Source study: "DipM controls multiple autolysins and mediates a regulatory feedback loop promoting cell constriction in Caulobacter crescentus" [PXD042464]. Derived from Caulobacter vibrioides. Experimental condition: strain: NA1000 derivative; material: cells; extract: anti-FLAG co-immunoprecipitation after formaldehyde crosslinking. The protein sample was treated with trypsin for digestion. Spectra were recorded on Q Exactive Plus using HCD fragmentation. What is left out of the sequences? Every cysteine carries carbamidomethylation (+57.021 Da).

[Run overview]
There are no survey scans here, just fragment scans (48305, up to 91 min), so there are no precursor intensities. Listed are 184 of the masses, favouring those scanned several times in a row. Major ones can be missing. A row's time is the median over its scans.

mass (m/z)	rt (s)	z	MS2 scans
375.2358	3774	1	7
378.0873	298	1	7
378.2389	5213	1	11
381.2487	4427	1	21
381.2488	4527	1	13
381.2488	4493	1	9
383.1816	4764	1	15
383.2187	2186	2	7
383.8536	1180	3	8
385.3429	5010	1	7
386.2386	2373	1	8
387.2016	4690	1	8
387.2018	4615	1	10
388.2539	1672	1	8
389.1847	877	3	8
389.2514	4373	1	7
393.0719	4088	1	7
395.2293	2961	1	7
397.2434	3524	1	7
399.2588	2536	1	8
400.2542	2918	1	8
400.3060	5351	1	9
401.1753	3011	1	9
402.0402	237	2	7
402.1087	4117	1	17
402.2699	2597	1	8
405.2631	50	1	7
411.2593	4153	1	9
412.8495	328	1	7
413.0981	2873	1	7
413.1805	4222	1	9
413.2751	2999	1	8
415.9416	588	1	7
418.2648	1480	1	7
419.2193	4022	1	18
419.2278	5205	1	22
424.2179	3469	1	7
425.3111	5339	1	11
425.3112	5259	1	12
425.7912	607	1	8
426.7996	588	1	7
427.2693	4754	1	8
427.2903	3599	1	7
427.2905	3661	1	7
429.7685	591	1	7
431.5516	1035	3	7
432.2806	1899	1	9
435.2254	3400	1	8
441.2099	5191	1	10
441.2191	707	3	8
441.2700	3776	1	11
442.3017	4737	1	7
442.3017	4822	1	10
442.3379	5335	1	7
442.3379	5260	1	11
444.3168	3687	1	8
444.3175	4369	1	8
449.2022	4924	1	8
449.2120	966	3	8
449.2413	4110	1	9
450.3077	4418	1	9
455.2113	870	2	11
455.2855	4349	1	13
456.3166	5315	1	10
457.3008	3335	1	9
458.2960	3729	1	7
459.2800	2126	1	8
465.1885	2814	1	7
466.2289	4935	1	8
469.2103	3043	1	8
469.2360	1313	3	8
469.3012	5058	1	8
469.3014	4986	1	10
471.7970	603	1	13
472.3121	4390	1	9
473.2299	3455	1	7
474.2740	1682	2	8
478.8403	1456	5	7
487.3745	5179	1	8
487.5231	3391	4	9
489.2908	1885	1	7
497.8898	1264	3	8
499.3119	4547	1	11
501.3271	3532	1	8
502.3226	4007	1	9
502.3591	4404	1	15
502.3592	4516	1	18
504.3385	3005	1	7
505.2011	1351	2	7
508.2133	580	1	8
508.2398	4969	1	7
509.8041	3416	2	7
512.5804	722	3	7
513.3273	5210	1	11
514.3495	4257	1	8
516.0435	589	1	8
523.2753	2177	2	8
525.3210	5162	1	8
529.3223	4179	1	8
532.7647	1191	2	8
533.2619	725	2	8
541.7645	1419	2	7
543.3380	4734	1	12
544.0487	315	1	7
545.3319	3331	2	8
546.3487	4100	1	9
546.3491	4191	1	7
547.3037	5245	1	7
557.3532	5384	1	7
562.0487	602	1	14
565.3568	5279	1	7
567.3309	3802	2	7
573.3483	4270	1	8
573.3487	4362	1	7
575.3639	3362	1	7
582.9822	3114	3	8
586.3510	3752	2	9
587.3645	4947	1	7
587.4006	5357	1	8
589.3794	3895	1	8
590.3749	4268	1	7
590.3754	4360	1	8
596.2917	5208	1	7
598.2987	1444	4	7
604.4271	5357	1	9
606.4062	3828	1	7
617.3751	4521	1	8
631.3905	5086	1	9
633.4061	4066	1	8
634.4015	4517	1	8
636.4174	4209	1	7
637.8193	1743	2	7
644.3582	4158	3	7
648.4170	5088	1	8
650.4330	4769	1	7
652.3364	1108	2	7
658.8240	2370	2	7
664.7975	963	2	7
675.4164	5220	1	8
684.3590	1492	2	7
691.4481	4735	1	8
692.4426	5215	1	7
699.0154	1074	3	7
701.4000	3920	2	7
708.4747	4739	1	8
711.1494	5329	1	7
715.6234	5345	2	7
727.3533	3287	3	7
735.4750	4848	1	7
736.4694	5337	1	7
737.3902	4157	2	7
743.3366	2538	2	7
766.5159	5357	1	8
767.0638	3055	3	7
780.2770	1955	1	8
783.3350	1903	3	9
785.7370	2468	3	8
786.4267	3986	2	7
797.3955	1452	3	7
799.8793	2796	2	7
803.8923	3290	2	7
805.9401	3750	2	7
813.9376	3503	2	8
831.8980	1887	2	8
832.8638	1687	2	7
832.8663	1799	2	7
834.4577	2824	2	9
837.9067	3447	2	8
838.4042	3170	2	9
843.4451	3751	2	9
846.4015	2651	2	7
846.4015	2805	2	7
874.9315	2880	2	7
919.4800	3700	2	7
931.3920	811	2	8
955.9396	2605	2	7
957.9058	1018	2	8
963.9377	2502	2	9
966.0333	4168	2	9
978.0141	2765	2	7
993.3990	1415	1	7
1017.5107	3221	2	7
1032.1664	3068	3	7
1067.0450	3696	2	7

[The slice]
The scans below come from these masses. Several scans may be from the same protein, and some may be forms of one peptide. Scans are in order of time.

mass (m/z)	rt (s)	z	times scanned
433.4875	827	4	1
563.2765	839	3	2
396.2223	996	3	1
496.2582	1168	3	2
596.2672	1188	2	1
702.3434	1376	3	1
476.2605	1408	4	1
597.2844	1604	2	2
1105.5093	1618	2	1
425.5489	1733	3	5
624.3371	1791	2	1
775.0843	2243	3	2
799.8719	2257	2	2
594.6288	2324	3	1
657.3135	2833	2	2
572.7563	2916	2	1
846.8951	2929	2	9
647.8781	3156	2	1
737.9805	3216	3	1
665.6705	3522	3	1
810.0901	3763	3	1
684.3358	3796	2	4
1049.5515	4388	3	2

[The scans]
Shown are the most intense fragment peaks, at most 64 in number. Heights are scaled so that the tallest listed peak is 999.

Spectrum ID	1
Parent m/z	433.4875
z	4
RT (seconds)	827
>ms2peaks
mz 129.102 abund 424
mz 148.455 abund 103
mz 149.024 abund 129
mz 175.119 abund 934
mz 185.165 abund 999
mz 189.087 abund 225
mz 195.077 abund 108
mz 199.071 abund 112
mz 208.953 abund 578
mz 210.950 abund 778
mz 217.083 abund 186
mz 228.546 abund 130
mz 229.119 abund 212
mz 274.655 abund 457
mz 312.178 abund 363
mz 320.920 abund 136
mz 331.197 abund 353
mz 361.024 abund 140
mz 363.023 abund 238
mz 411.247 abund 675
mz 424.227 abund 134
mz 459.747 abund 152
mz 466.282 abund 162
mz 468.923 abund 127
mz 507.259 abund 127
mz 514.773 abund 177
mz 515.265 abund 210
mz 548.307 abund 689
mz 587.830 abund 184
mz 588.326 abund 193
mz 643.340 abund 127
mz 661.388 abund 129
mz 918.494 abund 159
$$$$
Peptide matches:
#1 VLDTQKQAGELHVHR 99%
Protein: Alanine--tRNA ligase (alaS, Q9A5C1)
Fragment assignments: [(175.119, "y1"), (312.178, "y2"), (411.247, "y3"), (548.307, "y4"), (274.655, "y4++"), (661.388, "y5"), (331.197, "y5++"), (424.227, "y7++"), (918.494, "y8"), (459.747, "y8++"), (587.830, "y10++"), (514.773, "y9-H2O++"), (515.265, "y9-NH3++"), (643.340, "y11-NH3++"), (185.165, "a2"), (189.087, "internal DT-CO"), (199.071, "internal DT-H2O"), (217.083, "internal DT"), (229.119, "internal LD"), (588.326, "y10++ iso1")]

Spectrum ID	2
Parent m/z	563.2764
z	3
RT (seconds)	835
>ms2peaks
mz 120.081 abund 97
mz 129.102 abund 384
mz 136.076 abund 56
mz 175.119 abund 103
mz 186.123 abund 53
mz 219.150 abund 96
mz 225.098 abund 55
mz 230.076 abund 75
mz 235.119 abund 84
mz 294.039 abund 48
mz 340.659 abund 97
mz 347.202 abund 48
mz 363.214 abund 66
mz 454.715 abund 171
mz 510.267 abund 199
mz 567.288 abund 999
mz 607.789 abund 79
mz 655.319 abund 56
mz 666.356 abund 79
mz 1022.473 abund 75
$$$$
Peptide matches:
#1 AGGKHNDLDNVGYTAR 90%
Protein: Alanine--tRNA ligase (alaS, Q9A5C1)
Fragment assignments: [(175.119, "y1"), (347.202, "y3"), (510.267, "y4"), (567.288, "y5"), (666.356, "y6"), (340.659, "b7++"), (454.715, "b9++"), (1022.473, "b10"), (186.123, "internal GK"), (230.076, "internal ND"), (136.076, "Imm-Y")]

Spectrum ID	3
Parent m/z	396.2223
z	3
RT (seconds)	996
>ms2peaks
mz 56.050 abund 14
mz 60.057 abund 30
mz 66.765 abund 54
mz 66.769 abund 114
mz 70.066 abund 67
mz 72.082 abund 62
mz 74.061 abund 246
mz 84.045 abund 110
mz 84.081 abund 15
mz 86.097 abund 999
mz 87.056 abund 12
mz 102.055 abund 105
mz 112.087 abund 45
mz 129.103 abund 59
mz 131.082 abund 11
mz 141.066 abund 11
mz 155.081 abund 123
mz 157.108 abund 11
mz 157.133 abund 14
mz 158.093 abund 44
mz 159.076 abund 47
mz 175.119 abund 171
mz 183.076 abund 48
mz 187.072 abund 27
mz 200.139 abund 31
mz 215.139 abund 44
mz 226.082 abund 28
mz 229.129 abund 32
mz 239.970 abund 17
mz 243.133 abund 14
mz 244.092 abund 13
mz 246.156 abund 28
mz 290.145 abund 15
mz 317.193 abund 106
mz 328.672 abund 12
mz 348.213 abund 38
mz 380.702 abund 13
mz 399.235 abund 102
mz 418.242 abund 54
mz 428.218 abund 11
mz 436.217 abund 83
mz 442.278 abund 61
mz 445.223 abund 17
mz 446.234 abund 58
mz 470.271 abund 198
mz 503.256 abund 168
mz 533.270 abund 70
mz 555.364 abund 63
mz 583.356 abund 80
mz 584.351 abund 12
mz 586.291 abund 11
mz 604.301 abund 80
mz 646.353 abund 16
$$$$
Peptide matches:
#1 RIEALTGEAAR 99%
Protein: Alanine--tRNA ligase (alaS, Q9A5C1)
Fragment assignments: [(175.119, "y1"), (246.156, "y2"), (317.193, "y3"), (446.234, "y4"), (503.256, "y5"), (604.301, "y6"), (399.235, "b3"), (470.271, "b4"), (583.356, "b5"), (157.108, "y1-H2O"), (158.093, "y1-NH3"), (229.129, "y2-NH3"), (586.291, "y6-H2O"), (442.278, "a4"), (555.364, "a5"), (131.082, "internal TG-CO"), (141.066, "internal TG-H2O"), (159.076, "internal TG"), (187.072, "internal GE"), (215.139, "internal LT"), (243.133, "internal IE"), (74.061, "Imm-T"), (84.045, "Imm-E-H2O"), (86.097, "Imm-L/I"), (102.055, "Imm-E"), (112.087, "Imm-R-NH3")]

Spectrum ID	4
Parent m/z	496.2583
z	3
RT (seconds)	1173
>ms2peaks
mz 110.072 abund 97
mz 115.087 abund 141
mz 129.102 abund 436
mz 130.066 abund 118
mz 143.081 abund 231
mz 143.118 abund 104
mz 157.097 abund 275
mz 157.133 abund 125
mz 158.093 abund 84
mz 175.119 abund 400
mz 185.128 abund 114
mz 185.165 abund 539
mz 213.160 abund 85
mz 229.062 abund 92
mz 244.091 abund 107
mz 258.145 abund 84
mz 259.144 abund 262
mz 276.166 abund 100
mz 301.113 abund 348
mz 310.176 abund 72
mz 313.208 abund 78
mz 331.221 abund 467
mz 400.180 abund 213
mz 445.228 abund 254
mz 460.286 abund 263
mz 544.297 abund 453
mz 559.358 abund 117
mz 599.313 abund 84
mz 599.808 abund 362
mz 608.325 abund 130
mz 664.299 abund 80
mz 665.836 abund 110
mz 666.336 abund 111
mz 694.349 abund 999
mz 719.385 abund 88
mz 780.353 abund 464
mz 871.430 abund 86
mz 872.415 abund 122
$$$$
Peptide matches:
#1 VGDQVVASVDADRR 99%
Protein: Alanine--tRNA ligase (alaS, Q9A5C1)
Fragment assignments: [(175.119, "y1"), (331.221, "y2"), (259.144, "y4++"), (445.228, "y8++"), (544.297, "y10++"), (608.325, "y11++"), (665.836, "y12++"), (694.349, "y13++"), (157.097, "b2"), (400.180, "b4"), (158.093, "y1-NH3"), (313.208, "y2-H2O"), (871.430, "y8-H2O"), (872.415, "y8-NH3"), (599.313, "y11-H2O++"), (599.808, "y11-NH3++"), (129.102, "a2"), (244.091, "internal DQ"), (258.145, "internal VAS"), (301.113, "internal GDQ"), (666.336, "y12++ iso1")]

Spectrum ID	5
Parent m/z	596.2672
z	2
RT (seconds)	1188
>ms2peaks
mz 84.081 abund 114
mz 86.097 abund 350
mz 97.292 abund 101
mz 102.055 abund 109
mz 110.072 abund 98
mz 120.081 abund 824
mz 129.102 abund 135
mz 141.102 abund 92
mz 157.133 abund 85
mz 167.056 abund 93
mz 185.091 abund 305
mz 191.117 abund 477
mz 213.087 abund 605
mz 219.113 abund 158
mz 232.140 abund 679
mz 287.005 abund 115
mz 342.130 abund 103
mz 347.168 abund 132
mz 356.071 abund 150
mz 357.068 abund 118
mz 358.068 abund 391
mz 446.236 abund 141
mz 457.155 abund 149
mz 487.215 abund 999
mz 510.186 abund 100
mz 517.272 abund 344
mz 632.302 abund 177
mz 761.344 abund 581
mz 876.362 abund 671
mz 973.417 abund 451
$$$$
Peptide matches:
#1 FAPDEDAVDGR 99%
Protein: Uncharacterized protein (CCNA_01520, A0A0H3C9L7)
Fragment assignments: [(232.140, "y2"), (347.168, "y3"), (446.236, "y4"), (517.272, "y5"), (632.302, "y6"), (761.344, "y7"), (876.362, "y8"), (973.417, "y9"), (487.215, "y9++"), (219.113, "b2"), (191.117, "a2"), (185.091, "internal PD-CO"), (213.087, "internal PD"), (342.130, "internal PDE"), (457.155, "internal PDED"), (102.055, "Imm-E"), (120.081, "Imm-F")]

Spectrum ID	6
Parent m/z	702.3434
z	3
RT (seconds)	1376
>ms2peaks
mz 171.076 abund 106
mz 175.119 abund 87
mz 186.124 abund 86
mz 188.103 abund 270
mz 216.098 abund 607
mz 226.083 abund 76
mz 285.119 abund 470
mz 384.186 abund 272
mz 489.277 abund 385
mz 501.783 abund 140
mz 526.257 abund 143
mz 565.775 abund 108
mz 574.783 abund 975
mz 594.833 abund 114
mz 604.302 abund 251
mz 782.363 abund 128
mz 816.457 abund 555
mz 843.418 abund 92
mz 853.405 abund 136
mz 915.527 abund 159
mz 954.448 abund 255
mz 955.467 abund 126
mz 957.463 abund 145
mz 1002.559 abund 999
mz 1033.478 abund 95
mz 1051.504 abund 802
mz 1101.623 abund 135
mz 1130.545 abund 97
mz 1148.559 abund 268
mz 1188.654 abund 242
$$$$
Peptide matches:
#1 GKVTDVENNPPTAYDETVR 90%
Protein: Lipoprotein (CCNA_03167, A0A0H3CCJ3)
Fragment assignments: [(175.119, "y1"), (782.363, "y6"), (853.405, "y7"), (954.448, "y8"), (1051.504, "y9"), (526.257, "y9++"), (1148.559, "y10"), (574.783, "y10++"), (186.124, "b2"), (843.418, "b8"), (957.463, "b9"), (1130.545, "y10-H2O"), (565.775, "y10-H2O++")]
Probable co-eluting peptide: NTSVSVLVDGKER (2+), giving b2 216.098, y4 489.277, y5 604.302, y7 816.457, y8 915.527, y9 1002.559, y10 1101.623, y11 1188.654

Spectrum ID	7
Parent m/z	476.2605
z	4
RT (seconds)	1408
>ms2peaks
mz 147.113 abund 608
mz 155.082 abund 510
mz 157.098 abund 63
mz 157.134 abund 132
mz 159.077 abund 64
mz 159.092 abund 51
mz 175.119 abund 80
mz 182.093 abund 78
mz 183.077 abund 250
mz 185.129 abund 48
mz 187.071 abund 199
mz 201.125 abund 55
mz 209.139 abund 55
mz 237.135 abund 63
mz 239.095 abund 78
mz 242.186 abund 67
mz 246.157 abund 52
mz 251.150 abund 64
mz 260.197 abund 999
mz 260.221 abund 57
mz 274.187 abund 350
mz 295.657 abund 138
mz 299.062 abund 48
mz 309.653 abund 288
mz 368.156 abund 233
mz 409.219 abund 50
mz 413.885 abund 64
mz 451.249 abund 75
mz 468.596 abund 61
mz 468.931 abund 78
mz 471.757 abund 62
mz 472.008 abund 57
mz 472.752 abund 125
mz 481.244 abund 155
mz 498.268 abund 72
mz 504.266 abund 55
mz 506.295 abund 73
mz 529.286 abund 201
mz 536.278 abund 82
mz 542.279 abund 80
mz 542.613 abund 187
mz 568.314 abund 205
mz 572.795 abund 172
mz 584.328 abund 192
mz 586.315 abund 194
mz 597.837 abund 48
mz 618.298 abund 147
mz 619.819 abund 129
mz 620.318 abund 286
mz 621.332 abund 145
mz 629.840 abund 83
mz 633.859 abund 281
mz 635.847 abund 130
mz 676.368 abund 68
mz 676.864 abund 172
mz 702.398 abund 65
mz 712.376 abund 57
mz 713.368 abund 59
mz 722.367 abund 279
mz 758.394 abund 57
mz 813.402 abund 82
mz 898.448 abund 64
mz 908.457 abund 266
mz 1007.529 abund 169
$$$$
Peptide matches:
#1 QAGELHVHRVELASDLK 90%
Protein: Alanine--tRNA ligase (alaS, Q9A5C1)
Fragment assignments: [(147.113, "y1"), (260.197, "y2"), (584.328, "y10++"), (633.859, "y11++"), (702.398, "y12++"), (468.596, "y12+++"), (506.295, "y13+++"), (568.314, "y15+++"), (242.186, "y2-H2O"), (758.394, "y7-NH3"), (182.093, "b2-H2O"), (183.077, "b2-NH3"), (368.156, "b4-H2O"), (481.244, "b5-H2O"), (618.298, "b6-H2O"), (309.653, "b6-H2O++"), (619.819, "b11-H2O++"), (620.318, "b11-NH3++"), (676.368, "b12-H2O++"), (676.864, "b12-NH3++"), (712.376, "b13-NH3++"), (813.402, "b15-NH3++"), (471.757, "precursor-H2O++++"), (472.008, "precursor-NH3++++"), (157.134, "internal LA-CO"), (159.077, "internal AS"), (185.129, "internal LA"), (187.071, "internal GE"), (209.139, "internal HV-CO"), (237.135, "internal HV"), (251.150, "internal LH"), (468.931, "y12+++ iso1")]

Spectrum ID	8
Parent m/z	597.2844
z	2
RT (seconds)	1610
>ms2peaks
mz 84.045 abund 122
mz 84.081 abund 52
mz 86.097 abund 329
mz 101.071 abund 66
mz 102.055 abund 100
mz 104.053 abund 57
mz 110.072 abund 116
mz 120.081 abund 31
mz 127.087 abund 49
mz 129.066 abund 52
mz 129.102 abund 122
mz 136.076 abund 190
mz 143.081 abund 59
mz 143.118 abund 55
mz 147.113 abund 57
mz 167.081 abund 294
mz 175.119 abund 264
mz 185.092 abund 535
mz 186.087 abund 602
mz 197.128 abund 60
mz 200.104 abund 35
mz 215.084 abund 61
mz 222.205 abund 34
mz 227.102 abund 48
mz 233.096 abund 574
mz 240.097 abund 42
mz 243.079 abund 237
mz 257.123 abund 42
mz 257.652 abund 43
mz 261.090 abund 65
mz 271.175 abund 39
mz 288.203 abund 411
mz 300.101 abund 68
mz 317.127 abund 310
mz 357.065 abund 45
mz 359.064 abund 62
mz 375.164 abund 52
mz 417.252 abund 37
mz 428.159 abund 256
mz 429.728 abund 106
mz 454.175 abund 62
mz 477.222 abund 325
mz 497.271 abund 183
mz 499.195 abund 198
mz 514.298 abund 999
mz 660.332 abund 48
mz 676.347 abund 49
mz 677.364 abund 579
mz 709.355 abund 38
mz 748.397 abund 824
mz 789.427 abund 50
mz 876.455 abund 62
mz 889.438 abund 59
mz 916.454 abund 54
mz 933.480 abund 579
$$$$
Peptide matches:
#1 EMGQAYPELR 99%
Protein: Alanine--tRNA ligase (alaS, Q9A5C1)
Fragment assignments: [(175.119, "y1"), (288.203, "y2"), (514.298, "y4"), (677.364, "y5"), (748.397, "y6"), (876.455, "y7"), (933.480, "y8"), (261.090, "b2"), (271.175, "y2-NH3"), (497.271, "y4-NH3"), (660.332, "y5-NH3"), (429.728, "y7-H2O++"), (916.454, "y8-NH3"), (243.079, "b2-H2O"), (300.101, "b3-H2O"), (428.159, "b4-H2O"), (499.195, "b5-H2O"), (102.055, "a1"), (233.096, "a2"), (186.087, "internal GQ"), (200.104, "internal QA"), (227.102, "internal PE"), (257.123, "internal GQA"), (317.127, "internal MGQ"), (84.045, "Imm-E-H2O"), (86.097, "Imm-L/I"), (101.071, "Imm-Q"), (104.053, "Imm-M"), (136.076, "Imm-Y")]

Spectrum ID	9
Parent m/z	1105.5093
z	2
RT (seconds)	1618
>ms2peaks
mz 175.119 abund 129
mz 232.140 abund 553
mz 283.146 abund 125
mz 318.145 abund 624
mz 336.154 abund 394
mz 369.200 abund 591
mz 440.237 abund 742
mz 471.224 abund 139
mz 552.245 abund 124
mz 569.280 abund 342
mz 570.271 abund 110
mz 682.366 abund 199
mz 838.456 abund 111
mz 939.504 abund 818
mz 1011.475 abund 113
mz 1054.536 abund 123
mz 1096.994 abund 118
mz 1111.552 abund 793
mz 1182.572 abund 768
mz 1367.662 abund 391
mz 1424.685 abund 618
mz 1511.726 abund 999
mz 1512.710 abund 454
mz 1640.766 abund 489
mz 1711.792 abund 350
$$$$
Peptide matches:
#1 TSFYAESGGQAGDTGVIEAHGR 99%
Protein: Alanine--tRNA ligase (alaS, Q9A5C1)
Fragment assignments: [(175.119, "y1"), (232.140, "y2"), (369.200, "y3"), (440.237, "y4"), (569.280, "y5"), (682.366, "y6"), (838.456, "y8"), (939.504, "y9"), (1054.536, "y10"), (1111.552, "y11"), (1182.572, "y12"), (1367.662, "y14"), (1424.685, "y15"), (1511.726, "y16"), (1640.766, "y17"), (1711.792, "y18"), (1011.475, "y20++"), (336.154, "b3"), (318.145, "b3-H2O"), (552.245, "b5-H2O"), (1096.994, "precursor-NH3++")]

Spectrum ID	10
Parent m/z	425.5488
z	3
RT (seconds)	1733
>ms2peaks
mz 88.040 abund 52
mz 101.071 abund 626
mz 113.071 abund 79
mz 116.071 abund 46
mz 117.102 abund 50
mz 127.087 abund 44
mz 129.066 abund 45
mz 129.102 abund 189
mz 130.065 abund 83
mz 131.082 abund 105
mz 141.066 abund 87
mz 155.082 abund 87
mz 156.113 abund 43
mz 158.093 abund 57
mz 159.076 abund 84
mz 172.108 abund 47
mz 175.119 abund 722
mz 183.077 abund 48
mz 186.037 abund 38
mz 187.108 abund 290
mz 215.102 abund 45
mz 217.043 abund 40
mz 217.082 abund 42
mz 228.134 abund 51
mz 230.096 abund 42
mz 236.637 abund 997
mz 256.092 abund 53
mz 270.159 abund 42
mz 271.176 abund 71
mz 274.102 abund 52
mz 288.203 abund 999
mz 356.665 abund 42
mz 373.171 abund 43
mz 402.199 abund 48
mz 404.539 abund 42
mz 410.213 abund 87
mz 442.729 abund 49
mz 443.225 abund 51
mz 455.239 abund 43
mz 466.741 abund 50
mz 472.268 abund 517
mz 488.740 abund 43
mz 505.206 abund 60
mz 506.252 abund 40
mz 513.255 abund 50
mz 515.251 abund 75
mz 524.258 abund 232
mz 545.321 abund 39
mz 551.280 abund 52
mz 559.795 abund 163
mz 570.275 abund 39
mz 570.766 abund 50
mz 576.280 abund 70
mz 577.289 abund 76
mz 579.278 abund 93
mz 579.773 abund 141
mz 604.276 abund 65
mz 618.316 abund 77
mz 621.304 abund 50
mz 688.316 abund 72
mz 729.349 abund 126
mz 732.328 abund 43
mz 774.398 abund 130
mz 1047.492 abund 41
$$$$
Peptide matches: none found

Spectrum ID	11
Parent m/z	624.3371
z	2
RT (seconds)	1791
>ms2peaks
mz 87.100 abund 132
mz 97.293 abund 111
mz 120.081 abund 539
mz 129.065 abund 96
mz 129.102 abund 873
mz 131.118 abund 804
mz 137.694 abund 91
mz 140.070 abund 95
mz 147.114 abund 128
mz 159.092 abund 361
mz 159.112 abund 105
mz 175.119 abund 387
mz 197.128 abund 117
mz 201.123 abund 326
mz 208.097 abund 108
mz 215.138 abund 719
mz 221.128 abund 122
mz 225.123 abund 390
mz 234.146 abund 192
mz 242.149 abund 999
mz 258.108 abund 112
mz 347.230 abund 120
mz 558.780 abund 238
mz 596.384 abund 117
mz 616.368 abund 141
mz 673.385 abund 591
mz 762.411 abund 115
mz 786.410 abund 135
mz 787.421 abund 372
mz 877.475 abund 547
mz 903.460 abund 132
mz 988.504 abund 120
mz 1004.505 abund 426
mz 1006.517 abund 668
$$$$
Peptide matches:
#1 IQEGFGPTAISK 99%
Protein: JmjC domain-containing protein (CCNA_02359, A0A0H3CBW1)
Fragment assignments: [(147.114, "y1"), (234.146, "y2"), (347.230, "y3"), (616.368, "y6"), (673.385, "y7"), (877.475, "y9"), (1006.517, "y10"), (242.149, "b2"), (129.102, "y1-H2O"), (988.504, "y10-H2O"), (558.780, "y11-H2O++"), (225.123, "b2-NH3"), (201.123, "internal IS"), (258.108, "internal QE"), (120.081, "Imm-F")]

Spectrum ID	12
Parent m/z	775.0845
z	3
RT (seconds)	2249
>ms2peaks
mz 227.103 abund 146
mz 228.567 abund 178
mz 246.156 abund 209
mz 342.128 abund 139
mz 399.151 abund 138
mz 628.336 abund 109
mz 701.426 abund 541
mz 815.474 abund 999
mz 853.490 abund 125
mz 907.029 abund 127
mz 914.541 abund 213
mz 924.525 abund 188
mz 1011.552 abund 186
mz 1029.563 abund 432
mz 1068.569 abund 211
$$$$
Peptide matches:
#1 KQLALGGGGAASGPEDVNGTALIAR 90%
Protein: Alanine--tRNA ligase (alaS, Q9A5C1)
Fragment assignments: [(246.156, "y2"), (701.426, "y7"), (815.474, "y8"), (914.541, "y9"), (1029.563, "y10"), (628.336, "y12++"), (853.490, "b10"), (924.525, "b11"), (1011.552, "b12"), (1068.569, "b13"), (227.103, "internal PE"), (342.128, "internal PED"), (399.151, "internal GPED")]

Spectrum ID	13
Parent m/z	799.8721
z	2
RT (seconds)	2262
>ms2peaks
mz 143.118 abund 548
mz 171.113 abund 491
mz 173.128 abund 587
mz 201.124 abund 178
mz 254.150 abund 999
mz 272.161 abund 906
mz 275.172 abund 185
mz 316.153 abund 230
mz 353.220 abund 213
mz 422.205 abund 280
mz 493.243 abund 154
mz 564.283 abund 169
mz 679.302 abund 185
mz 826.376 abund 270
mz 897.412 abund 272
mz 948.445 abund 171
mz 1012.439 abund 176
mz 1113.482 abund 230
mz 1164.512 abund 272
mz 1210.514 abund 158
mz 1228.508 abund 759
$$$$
Peptide matches:
#1 GLTVDTDAFDAAM(+15.99)QK 99%
Protein: Alanine--tRNA ligase (alaS, Q9A5C1)
Fragment assignments: [(275.172, "y2"), (422.205, "y3"), (493.243, "y4"), (564.283, "y5"), (679.302, "y6"), (826.376, "y7"), (897.412, "y8"), (1012.439, "y9"), (1113.482, "y10"), (1228.508, "y11"), (171.113, "b2"), (272.161, "b3"), (948.445, "y9-CH4SO"), (1164.512, "y11-CH4SO"), (1210.514, "y11-H2O"), (254.150, "b3-H2O"), (353.220, "b4-H2O"), (143.118, "a2"), (173.128, "internal TV-CO"), (201.124, "internal TV"), (316.153, "internal TVD")]

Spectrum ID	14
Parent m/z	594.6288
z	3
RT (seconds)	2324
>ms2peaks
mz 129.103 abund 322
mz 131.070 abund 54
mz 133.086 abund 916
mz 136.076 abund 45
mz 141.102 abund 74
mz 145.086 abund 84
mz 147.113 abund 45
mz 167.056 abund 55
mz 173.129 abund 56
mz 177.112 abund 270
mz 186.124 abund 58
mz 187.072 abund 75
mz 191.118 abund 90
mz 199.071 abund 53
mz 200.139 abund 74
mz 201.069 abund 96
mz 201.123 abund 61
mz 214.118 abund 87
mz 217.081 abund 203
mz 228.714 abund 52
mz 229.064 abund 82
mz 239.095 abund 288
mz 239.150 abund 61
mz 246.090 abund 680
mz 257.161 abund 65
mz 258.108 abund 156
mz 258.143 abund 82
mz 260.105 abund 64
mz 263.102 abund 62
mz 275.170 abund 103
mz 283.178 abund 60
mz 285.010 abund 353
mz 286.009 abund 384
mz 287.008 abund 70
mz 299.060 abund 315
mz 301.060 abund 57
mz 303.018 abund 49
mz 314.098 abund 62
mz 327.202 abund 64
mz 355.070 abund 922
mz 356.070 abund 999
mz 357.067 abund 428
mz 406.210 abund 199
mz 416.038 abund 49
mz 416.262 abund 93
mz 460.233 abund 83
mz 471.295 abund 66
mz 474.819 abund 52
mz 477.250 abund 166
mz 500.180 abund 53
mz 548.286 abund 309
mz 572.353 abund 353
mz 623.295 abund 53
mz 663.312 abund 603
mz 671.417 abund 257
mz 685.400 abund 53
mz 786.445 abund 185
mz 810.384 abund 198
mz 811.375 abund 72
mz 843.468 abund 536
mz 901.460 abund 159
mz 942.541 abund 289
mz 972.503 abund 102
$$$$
Peptide matches:
#1 AKGLTVDTDAFDAAMQK 99%
Protein: Alanine--tRNA ligase (alaS, Q9A5C1)
Fragment assignments: [(147.113, "y1"), (275.170, "y2"), (406.210, "y3"), (477.250, "y4"), (548.286, "y5"), (663.312, "y6"), (810.384, "y7"), (200.139, "b2"), (257.161, "b3"), (471.295, "b5"), (685.400, "b7"), (786.445, "b8"), (901.460, "b9"), (972.503, "b10"), (129.103, "y1-H2O"), (258.143, "y2-NH3"), (239.150, "b3-H2O"), (177.112, "b4-NH3++"), (258.108, "internal DAA")]

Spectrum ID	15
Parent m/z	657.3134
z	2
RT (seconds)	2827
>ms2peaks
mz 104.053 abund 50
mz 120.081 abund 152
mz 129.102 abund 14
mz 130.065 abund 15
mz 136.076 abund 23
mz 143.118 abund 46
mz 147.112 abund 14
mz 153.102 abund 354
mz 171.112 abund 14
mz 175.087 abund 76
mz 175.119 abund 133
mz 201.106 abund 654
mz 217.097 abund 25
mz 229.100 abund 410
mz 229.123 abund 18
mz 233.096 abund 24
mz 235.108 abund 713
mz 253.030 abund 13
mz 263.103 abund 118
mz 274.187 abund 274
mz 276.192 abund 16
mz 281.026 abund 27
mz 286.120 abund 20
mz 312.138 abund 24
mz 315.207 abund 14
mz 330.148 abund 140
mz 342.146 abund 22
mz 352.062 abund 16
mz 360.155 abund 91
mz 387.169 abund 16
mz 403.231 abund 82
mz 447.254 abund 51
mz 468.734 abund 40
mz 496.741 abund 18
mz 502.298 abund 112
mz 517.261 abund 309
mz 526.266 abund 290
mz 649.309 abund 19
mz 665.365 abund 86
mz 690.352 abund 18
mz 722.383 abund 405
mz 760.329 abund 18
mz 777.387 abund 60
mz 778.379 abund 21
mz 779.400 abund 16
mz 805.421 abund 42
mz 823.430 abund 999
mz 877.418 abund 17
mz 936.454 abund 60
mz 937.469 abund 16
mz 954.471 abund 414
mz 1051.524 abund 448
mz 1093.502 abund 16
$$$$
Peptide matches:
#1 DFPMTGYVEVR 99%
Protein: NADH-quinone oxidoreductase subunit C (nuoC, Q9A6X2)
Fragment assignments: [(175.119, "y1"), (274.187, "y2"), (403.231, "y3"), (502.298, "y4"), (665.365, "y5"), (722.383, "y6"), (823.430, "y7"), (954.471, "y8"), (1051.524, "y9"), (526.266, "y9++"), (263.103, "b2"), (360.155, "b3"), (805.421, "y7-H2O"), (936.454, "y8-H2O"), (468.734, "y8-H2O++"), (517.261, "y9-H2O++"), (342.146, "b3-H2O"), (235.108, "a2"), (201.106, "internal PM-CO"), (229.100, "internal PM"), (233.096, "internal MT"), (312.138, "internal PMT-H2O"), (330.148, "internal PMT"), (387.169, "internal PMTG"), (104.053, "Imm-M"), (120.081, "Imm-F"), (136.076, "Imm-Y")]

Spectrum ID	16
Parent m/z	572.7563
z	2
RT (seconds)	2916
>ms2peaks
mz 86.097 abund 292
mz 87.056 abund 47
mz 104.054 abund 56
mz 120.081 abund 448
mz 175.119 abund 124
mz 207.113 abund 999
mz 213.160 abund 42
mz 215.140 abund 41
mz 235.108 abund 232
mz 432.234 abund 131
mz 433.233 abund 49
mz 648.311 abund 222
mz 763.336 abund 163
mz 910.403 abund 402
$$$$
Peptide matches:
#1 SFFDTDAWR 99%
Protein: SWIM zinc finger family protein (CCNA_03596, A0A0H3CC00)
Fragment assignments: [(175.119, "y1"), (432.234, "y3"), (648.311, "y5"), (763.336, "y6"), (910.403, "y7"), (235.108, "b2"), (207.113, "a2"), (120.081, "Imm-F")]

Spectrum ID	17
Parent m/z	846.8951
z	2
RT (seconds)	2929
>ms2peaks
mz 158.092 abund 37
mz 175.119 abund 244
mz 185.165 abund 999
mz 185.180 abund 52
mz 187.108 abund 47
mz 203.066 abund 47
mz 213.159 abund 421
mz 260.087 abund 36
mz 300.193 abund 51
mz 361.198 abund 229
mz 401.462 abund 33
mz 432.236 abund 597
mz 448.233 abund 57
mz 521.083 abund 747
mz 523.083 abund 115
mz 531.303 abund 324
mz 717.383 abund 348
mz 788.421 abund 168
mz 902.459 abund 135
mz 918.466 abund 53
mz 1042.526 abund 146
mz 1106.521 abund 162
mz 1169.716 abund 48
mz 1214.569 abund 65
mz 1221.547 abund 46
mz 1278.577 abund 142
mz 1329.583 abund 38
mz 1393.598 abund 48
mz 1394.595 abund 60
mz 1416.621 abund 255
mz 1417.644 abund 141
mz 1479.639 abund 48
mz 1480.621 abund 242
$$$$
Peptide matches:
#1 IVSDGNGM(+15.99)NAWVAWR with an M+1 precursor 90%
Protein: Lysozyme C (LYZ, P00698, Gallus gallus), a common contaminant
Fragment assignments: [(175.119, "y1"), (361.198, "y2"), (432.236, "y3"), (531.303, "y4"), (717.383, "y5"), (788.421, "y6"), (902.459, "y7"), (1106.521, "y9"), (1479.639, "y13"), (213.159, "b2"), (300.193, "b3"), (158.092, "y1-NH3"), (1042.526, "y9-CH4SO"), (185.165, "a2"), (187.108, "internal VS"), (203.066, "internal SD"), (260.087, "internal SDG")]

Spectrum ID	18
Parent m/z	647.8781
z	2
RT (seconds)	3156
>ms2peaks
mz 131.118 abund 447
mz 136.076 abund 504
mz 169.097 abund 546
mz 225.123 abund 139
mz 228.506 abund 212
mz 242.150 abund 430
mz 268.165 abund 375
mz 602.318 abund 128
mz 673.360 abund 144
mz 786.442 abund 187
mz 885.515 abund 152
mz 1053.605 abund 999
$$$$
Peptide matches:
#1 LQPAVLAALEGRG 90%
Protein: SWIM zinc finger family protein (CCNA_03596, A0A0H3CC00)
Fragment assignments: [(602.318, "y6"), (673.360, "y7"), (786.442, "y8"), (885.515, "y9"), (1053.605, "y11"), (242.150, "b2"), (225.123, "b2-NH3"), (169.097, "internal PA"), (268.165, "internal PAV")]

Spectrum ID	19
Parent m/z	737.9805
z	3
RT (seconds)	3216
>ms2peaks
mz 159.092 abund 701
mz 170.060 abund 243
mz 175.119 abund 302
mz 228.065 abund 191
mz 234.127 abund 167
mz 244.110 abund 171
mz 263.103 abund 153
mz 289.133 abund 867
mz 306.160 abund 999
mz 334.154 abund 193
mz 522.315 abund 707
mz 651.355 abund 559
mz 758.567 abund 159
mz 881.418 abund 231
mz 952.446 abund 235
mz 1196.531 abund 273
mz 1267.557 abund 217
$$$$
Peptide matches:
#1 WFFDYDAADEADDEPLHR 90%
Protein: Uncharacterized protein (CCNA_01520, A0A0H3C9L7)
Fragment assignments: [(175.119, "y1"), (522.315, "y4"), (651.355, "y5"), (881.418, "y7"), (952.446, "y8"), (1196.531, "y10"), (1267.557, "y11"), (334.154, "b2"), (306.160, "a2"), (263.103, "internal FD"), (159.092, "Imm-W")]

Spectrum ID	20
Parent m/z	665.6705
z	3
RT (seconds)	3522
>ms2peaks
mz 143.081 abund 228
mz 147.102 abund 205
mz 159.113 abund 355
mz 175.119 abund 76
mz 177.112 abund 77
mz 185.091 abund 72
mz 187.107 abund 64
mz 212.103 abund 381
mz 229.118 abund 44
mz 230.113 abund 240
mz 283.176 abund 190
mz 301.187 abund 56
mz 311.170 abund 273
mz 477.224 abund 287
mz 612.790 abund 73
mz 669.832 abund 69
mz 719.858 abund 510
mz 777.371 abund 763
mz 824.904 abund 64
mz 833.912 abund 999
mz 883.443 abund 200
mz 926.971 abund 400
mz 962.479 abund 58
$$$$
Peptide matches:
#1 AASVIDTLTFLRDDAACR 99%
Protein: NADH-quinone oxidoreductase subunit C (nuoC, Q9A6X2)
Fragment assignments: [(175.119, "y1"), (477.224, "y4"), (612.790, "y10++"), (719.858, "y12++"), (777.371, "y13++"), (833.912, "y14++"), (883.443, "y15++"), (926.971, "y16++"), (962.479, "y17++"), (143.081, "b2"), (230.113, "b3"), (824.904, "y14-H2O++"), (212.103, "b3-H2O"), (311.170, "b4-H2O"), (159.113, "internal SV-CO"), (187.107, "internal SV"), (229.118, "internal ID")]

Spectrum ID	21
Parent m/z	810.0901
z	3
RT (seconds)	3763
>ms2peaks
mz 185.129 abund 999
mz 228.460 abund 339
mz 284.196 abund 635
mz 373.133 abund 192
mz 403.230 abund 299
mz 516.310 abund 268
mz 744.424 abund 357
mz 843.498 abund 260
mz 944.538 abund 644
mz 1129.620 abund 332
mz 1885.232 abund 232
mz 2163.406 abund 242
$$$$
Peptide matches:
#1 AIVVDGAEVESASAGQTVEVLLDR 90%
Protein: Alanine--tRNA ligase (alaS, Q9A5C1)
Fragment assignments: [(403.230, "y3"), (516.310, "y4"), (744.424, "y6"), (843.498, "y7"), (944.538, "y8"), (1129.620, "y10"), (185.129, "b2"), (284.196, "b3"), (373.133, "internal DGAE")]

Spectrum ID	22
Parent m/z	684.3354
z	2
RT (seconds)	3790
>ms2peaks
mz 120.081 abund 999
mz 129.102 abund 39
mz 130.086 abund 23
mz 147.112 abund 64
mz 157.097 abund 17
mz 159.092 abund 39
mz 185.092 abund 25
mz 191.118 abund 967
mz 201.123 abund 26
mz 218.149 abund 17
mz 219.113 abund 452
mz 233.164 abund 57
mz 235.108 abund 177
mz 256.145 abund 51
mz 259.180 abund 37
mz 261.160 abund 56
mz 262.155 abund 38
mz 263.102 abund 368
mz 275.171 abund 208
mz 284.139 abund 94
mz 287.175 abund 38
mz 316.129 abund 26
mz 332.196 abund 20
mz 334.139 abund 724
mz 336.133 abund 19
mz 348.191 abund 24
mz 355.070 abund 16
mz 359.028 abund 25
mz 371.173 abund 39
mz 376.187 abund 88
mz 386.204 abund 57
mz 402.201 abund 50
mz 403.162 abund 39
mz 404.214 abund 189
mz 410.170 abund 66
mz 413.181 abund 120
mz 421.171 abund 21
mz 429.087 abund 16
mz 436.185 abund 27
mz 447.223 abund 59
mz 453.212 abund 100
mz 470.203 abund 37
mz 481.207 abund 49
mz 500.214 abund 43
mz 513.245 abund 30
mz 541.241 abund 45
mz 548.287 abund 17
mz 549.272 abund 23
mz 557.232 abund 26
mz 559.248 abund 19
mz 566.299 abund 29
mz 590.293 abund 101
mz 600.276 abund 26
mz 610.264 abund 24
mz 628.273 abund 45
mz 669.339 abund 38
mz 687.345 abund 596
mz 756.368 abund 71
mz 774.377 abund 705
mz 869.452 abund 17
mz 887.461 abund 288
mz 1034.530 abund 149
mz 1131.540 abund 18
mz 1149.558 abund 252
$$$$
Peptide matches:
#1 AFDFLSPWEGAK 99%
Protein: NADH-quinone oxidoreductase subunit C (nuoC, Q9A6X2)
Fragment assignments: [(147.112, "y1"), (218.149, "y2"), (275.171, "y3"), (404.214, "y4"), (590.293, "y5"), (687.345, "y6"), (774.377, "y7"), (887.461, "y8"), (1034.530, "y9"), (1149.558, "y10"), (219.113, "b2"), (334.139, "b3"), (481.207, "b4"), (129.102, "y1-H2O"), (130.086, "y1-NH3"), (201.123, "y2-NH3"), (386.204, "y4-H2O"), (669.339, "y6-H2O"), (756.368, "y7-H2O"), (869.452, "y8-H2O"), (1131.540, "y10-H2O"), (316.129, "b3-H2O"), (191.118, "a2"), (453.212, "a4"), (157.097, "internal SP-CO"), (185.092, "internal SP"), (233.164, "internal FL-CO"), (235.108, "internal FD-CO"), (256.145, "internal PW-CO"), (261.160, "internal FL"), (263.102, "internal FD"), (284.139, "internal PW"), (348.191, "internal FLS"), (371.173, "internal SPW"), (376.187, "internal DFL"), (410.170, "internal FDF"), (413.181, "internal PWE"), (470.203, "internal PWEG"), (500.214, "internal SPWE"), (541.241, "internal PWEGA"), (120.081, "Imm-F"), (159.092, "Imm-W")]

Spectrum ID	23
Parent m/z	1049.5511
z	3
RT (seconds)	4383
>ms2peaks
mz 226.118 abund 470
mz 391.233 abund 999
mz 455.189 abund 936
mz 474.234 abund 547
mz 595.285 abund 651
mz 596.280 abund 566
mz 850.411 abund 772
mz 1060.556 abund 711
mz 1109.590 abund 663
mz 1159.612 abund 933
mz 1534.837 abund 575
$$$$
Peptide matches:
#1 ADHAVTPSAPLVPQNDPTLLFVNAGMVPFK 60%
#2 none of these 40%
Protein: Alanine--tRNA ligase (alaS, Q9A5C1), if the peptide is right
Fragment assignments: [(391.233, "y3"), (1109.590, "y10"), (595.285, "b6"), (850.411, "b9"), (474.234, "b10++"), (1060.556, "b11"), (1159.612, "b12"), (226.118, "internal PQ"), (455.189, "internal PQND")]

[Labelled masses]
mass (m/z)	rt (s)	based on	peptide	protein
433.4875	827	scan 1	VLDTQKQAGELHVHR	alaS
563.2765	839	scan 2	AGGKHNDLDNVGYTAR	alaS
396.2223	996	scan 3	RIEALTGEAAR	alaS
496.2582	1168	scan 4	VGDQVVASVDADRR	alaS
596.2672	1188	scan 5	FAPDEDAVDGR	Uncharacterized protein (A0A0H3C9L7)
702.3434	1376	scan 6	GKVTDVENNPPTAYDETVR	Lipoprotein (A0A0H3CCJ3)
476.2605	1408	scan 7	QAGELHVHRVELASDLK	alaS
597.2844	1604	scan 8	EMGQAYPELR	alaS
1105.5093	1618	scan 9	TSFYAESGGQAGDTGVIEAHGR	alaS
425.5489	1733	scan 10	unknown	-
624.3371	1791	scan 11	IQEGFGPTAISK	JmjC domain-containing protein (A0A0H3CBW1)
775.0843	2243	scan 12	KQLALGGGGAASGPEDVNGTALIAR	alaS
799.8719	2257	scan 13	GLTVDTDAFDAAM(+15.99)QK	alaS
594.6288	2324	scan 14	AKGLTVDTDAFDAAMQK	alaS
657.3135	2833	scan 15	DFPMTGYVEVR	nuoC
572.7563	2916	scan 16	SFFDTDAWR	SWIM zinc finger family protein (A0A0H3CC00)
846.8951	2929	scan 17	IVSDGNGM(+15.99)NAWVAWR with an M+1 precursor	LYZ of Gallus gallus, a contaminant
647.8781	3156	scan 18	LQPAVLAALEGRG	SWIM zinc finger family protein (A0A0H3CC00)
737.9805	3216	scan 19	WFFDYDAADEADDEPLHR	Uncharacterized protein (A0A0H3C9L7)
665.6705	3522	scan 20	AASVIDTLTFLRDDAACR	nuoC
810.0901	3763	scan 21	AIVVDGAEVESASAGQTVEVLLDR	alaS
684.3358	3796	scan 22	AFDFLSPWEGAK	nuoC
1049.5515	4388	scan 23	ADHAVTPSAPLVPQNDPTLLFVNAGMVPFK (uncertain)	alaS, if the peptide is right

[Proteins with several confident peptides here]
- Scans 1, 2, 3, 4, 7, 8, 9, 12, 13, 14 and 21: 11 peptides of Alanine--tRNA ligase (alaS, Q9A5C1). These scans cover residues 70-85, 333-342, 408-424, 471-516, 520-556, 701-711 and 758-782 of its 880 residues. Scan 23 may belong here too.
- Scans 5 and 19: 2 peptides of Uncharacterized protein (CCNA_01520, A0A0H3C9L7). These scans cover residues 56-66 and 74-91 of its 124 residues.
- Scans 15, 20 and 22: 3 peptides of NADH-quinone oxidoreductase subunit C (nuoC, Q9A6X2). These scans cover residues 35-52, 146-156 and 176-187 of its 197 residues.
- Scans 16 and 18: 2 peptides of SWIM zinc finger family protein (CCNA_03596, A0A0H3CC00). These scans cover residues 2-10 and 123-135 of its 135 residues.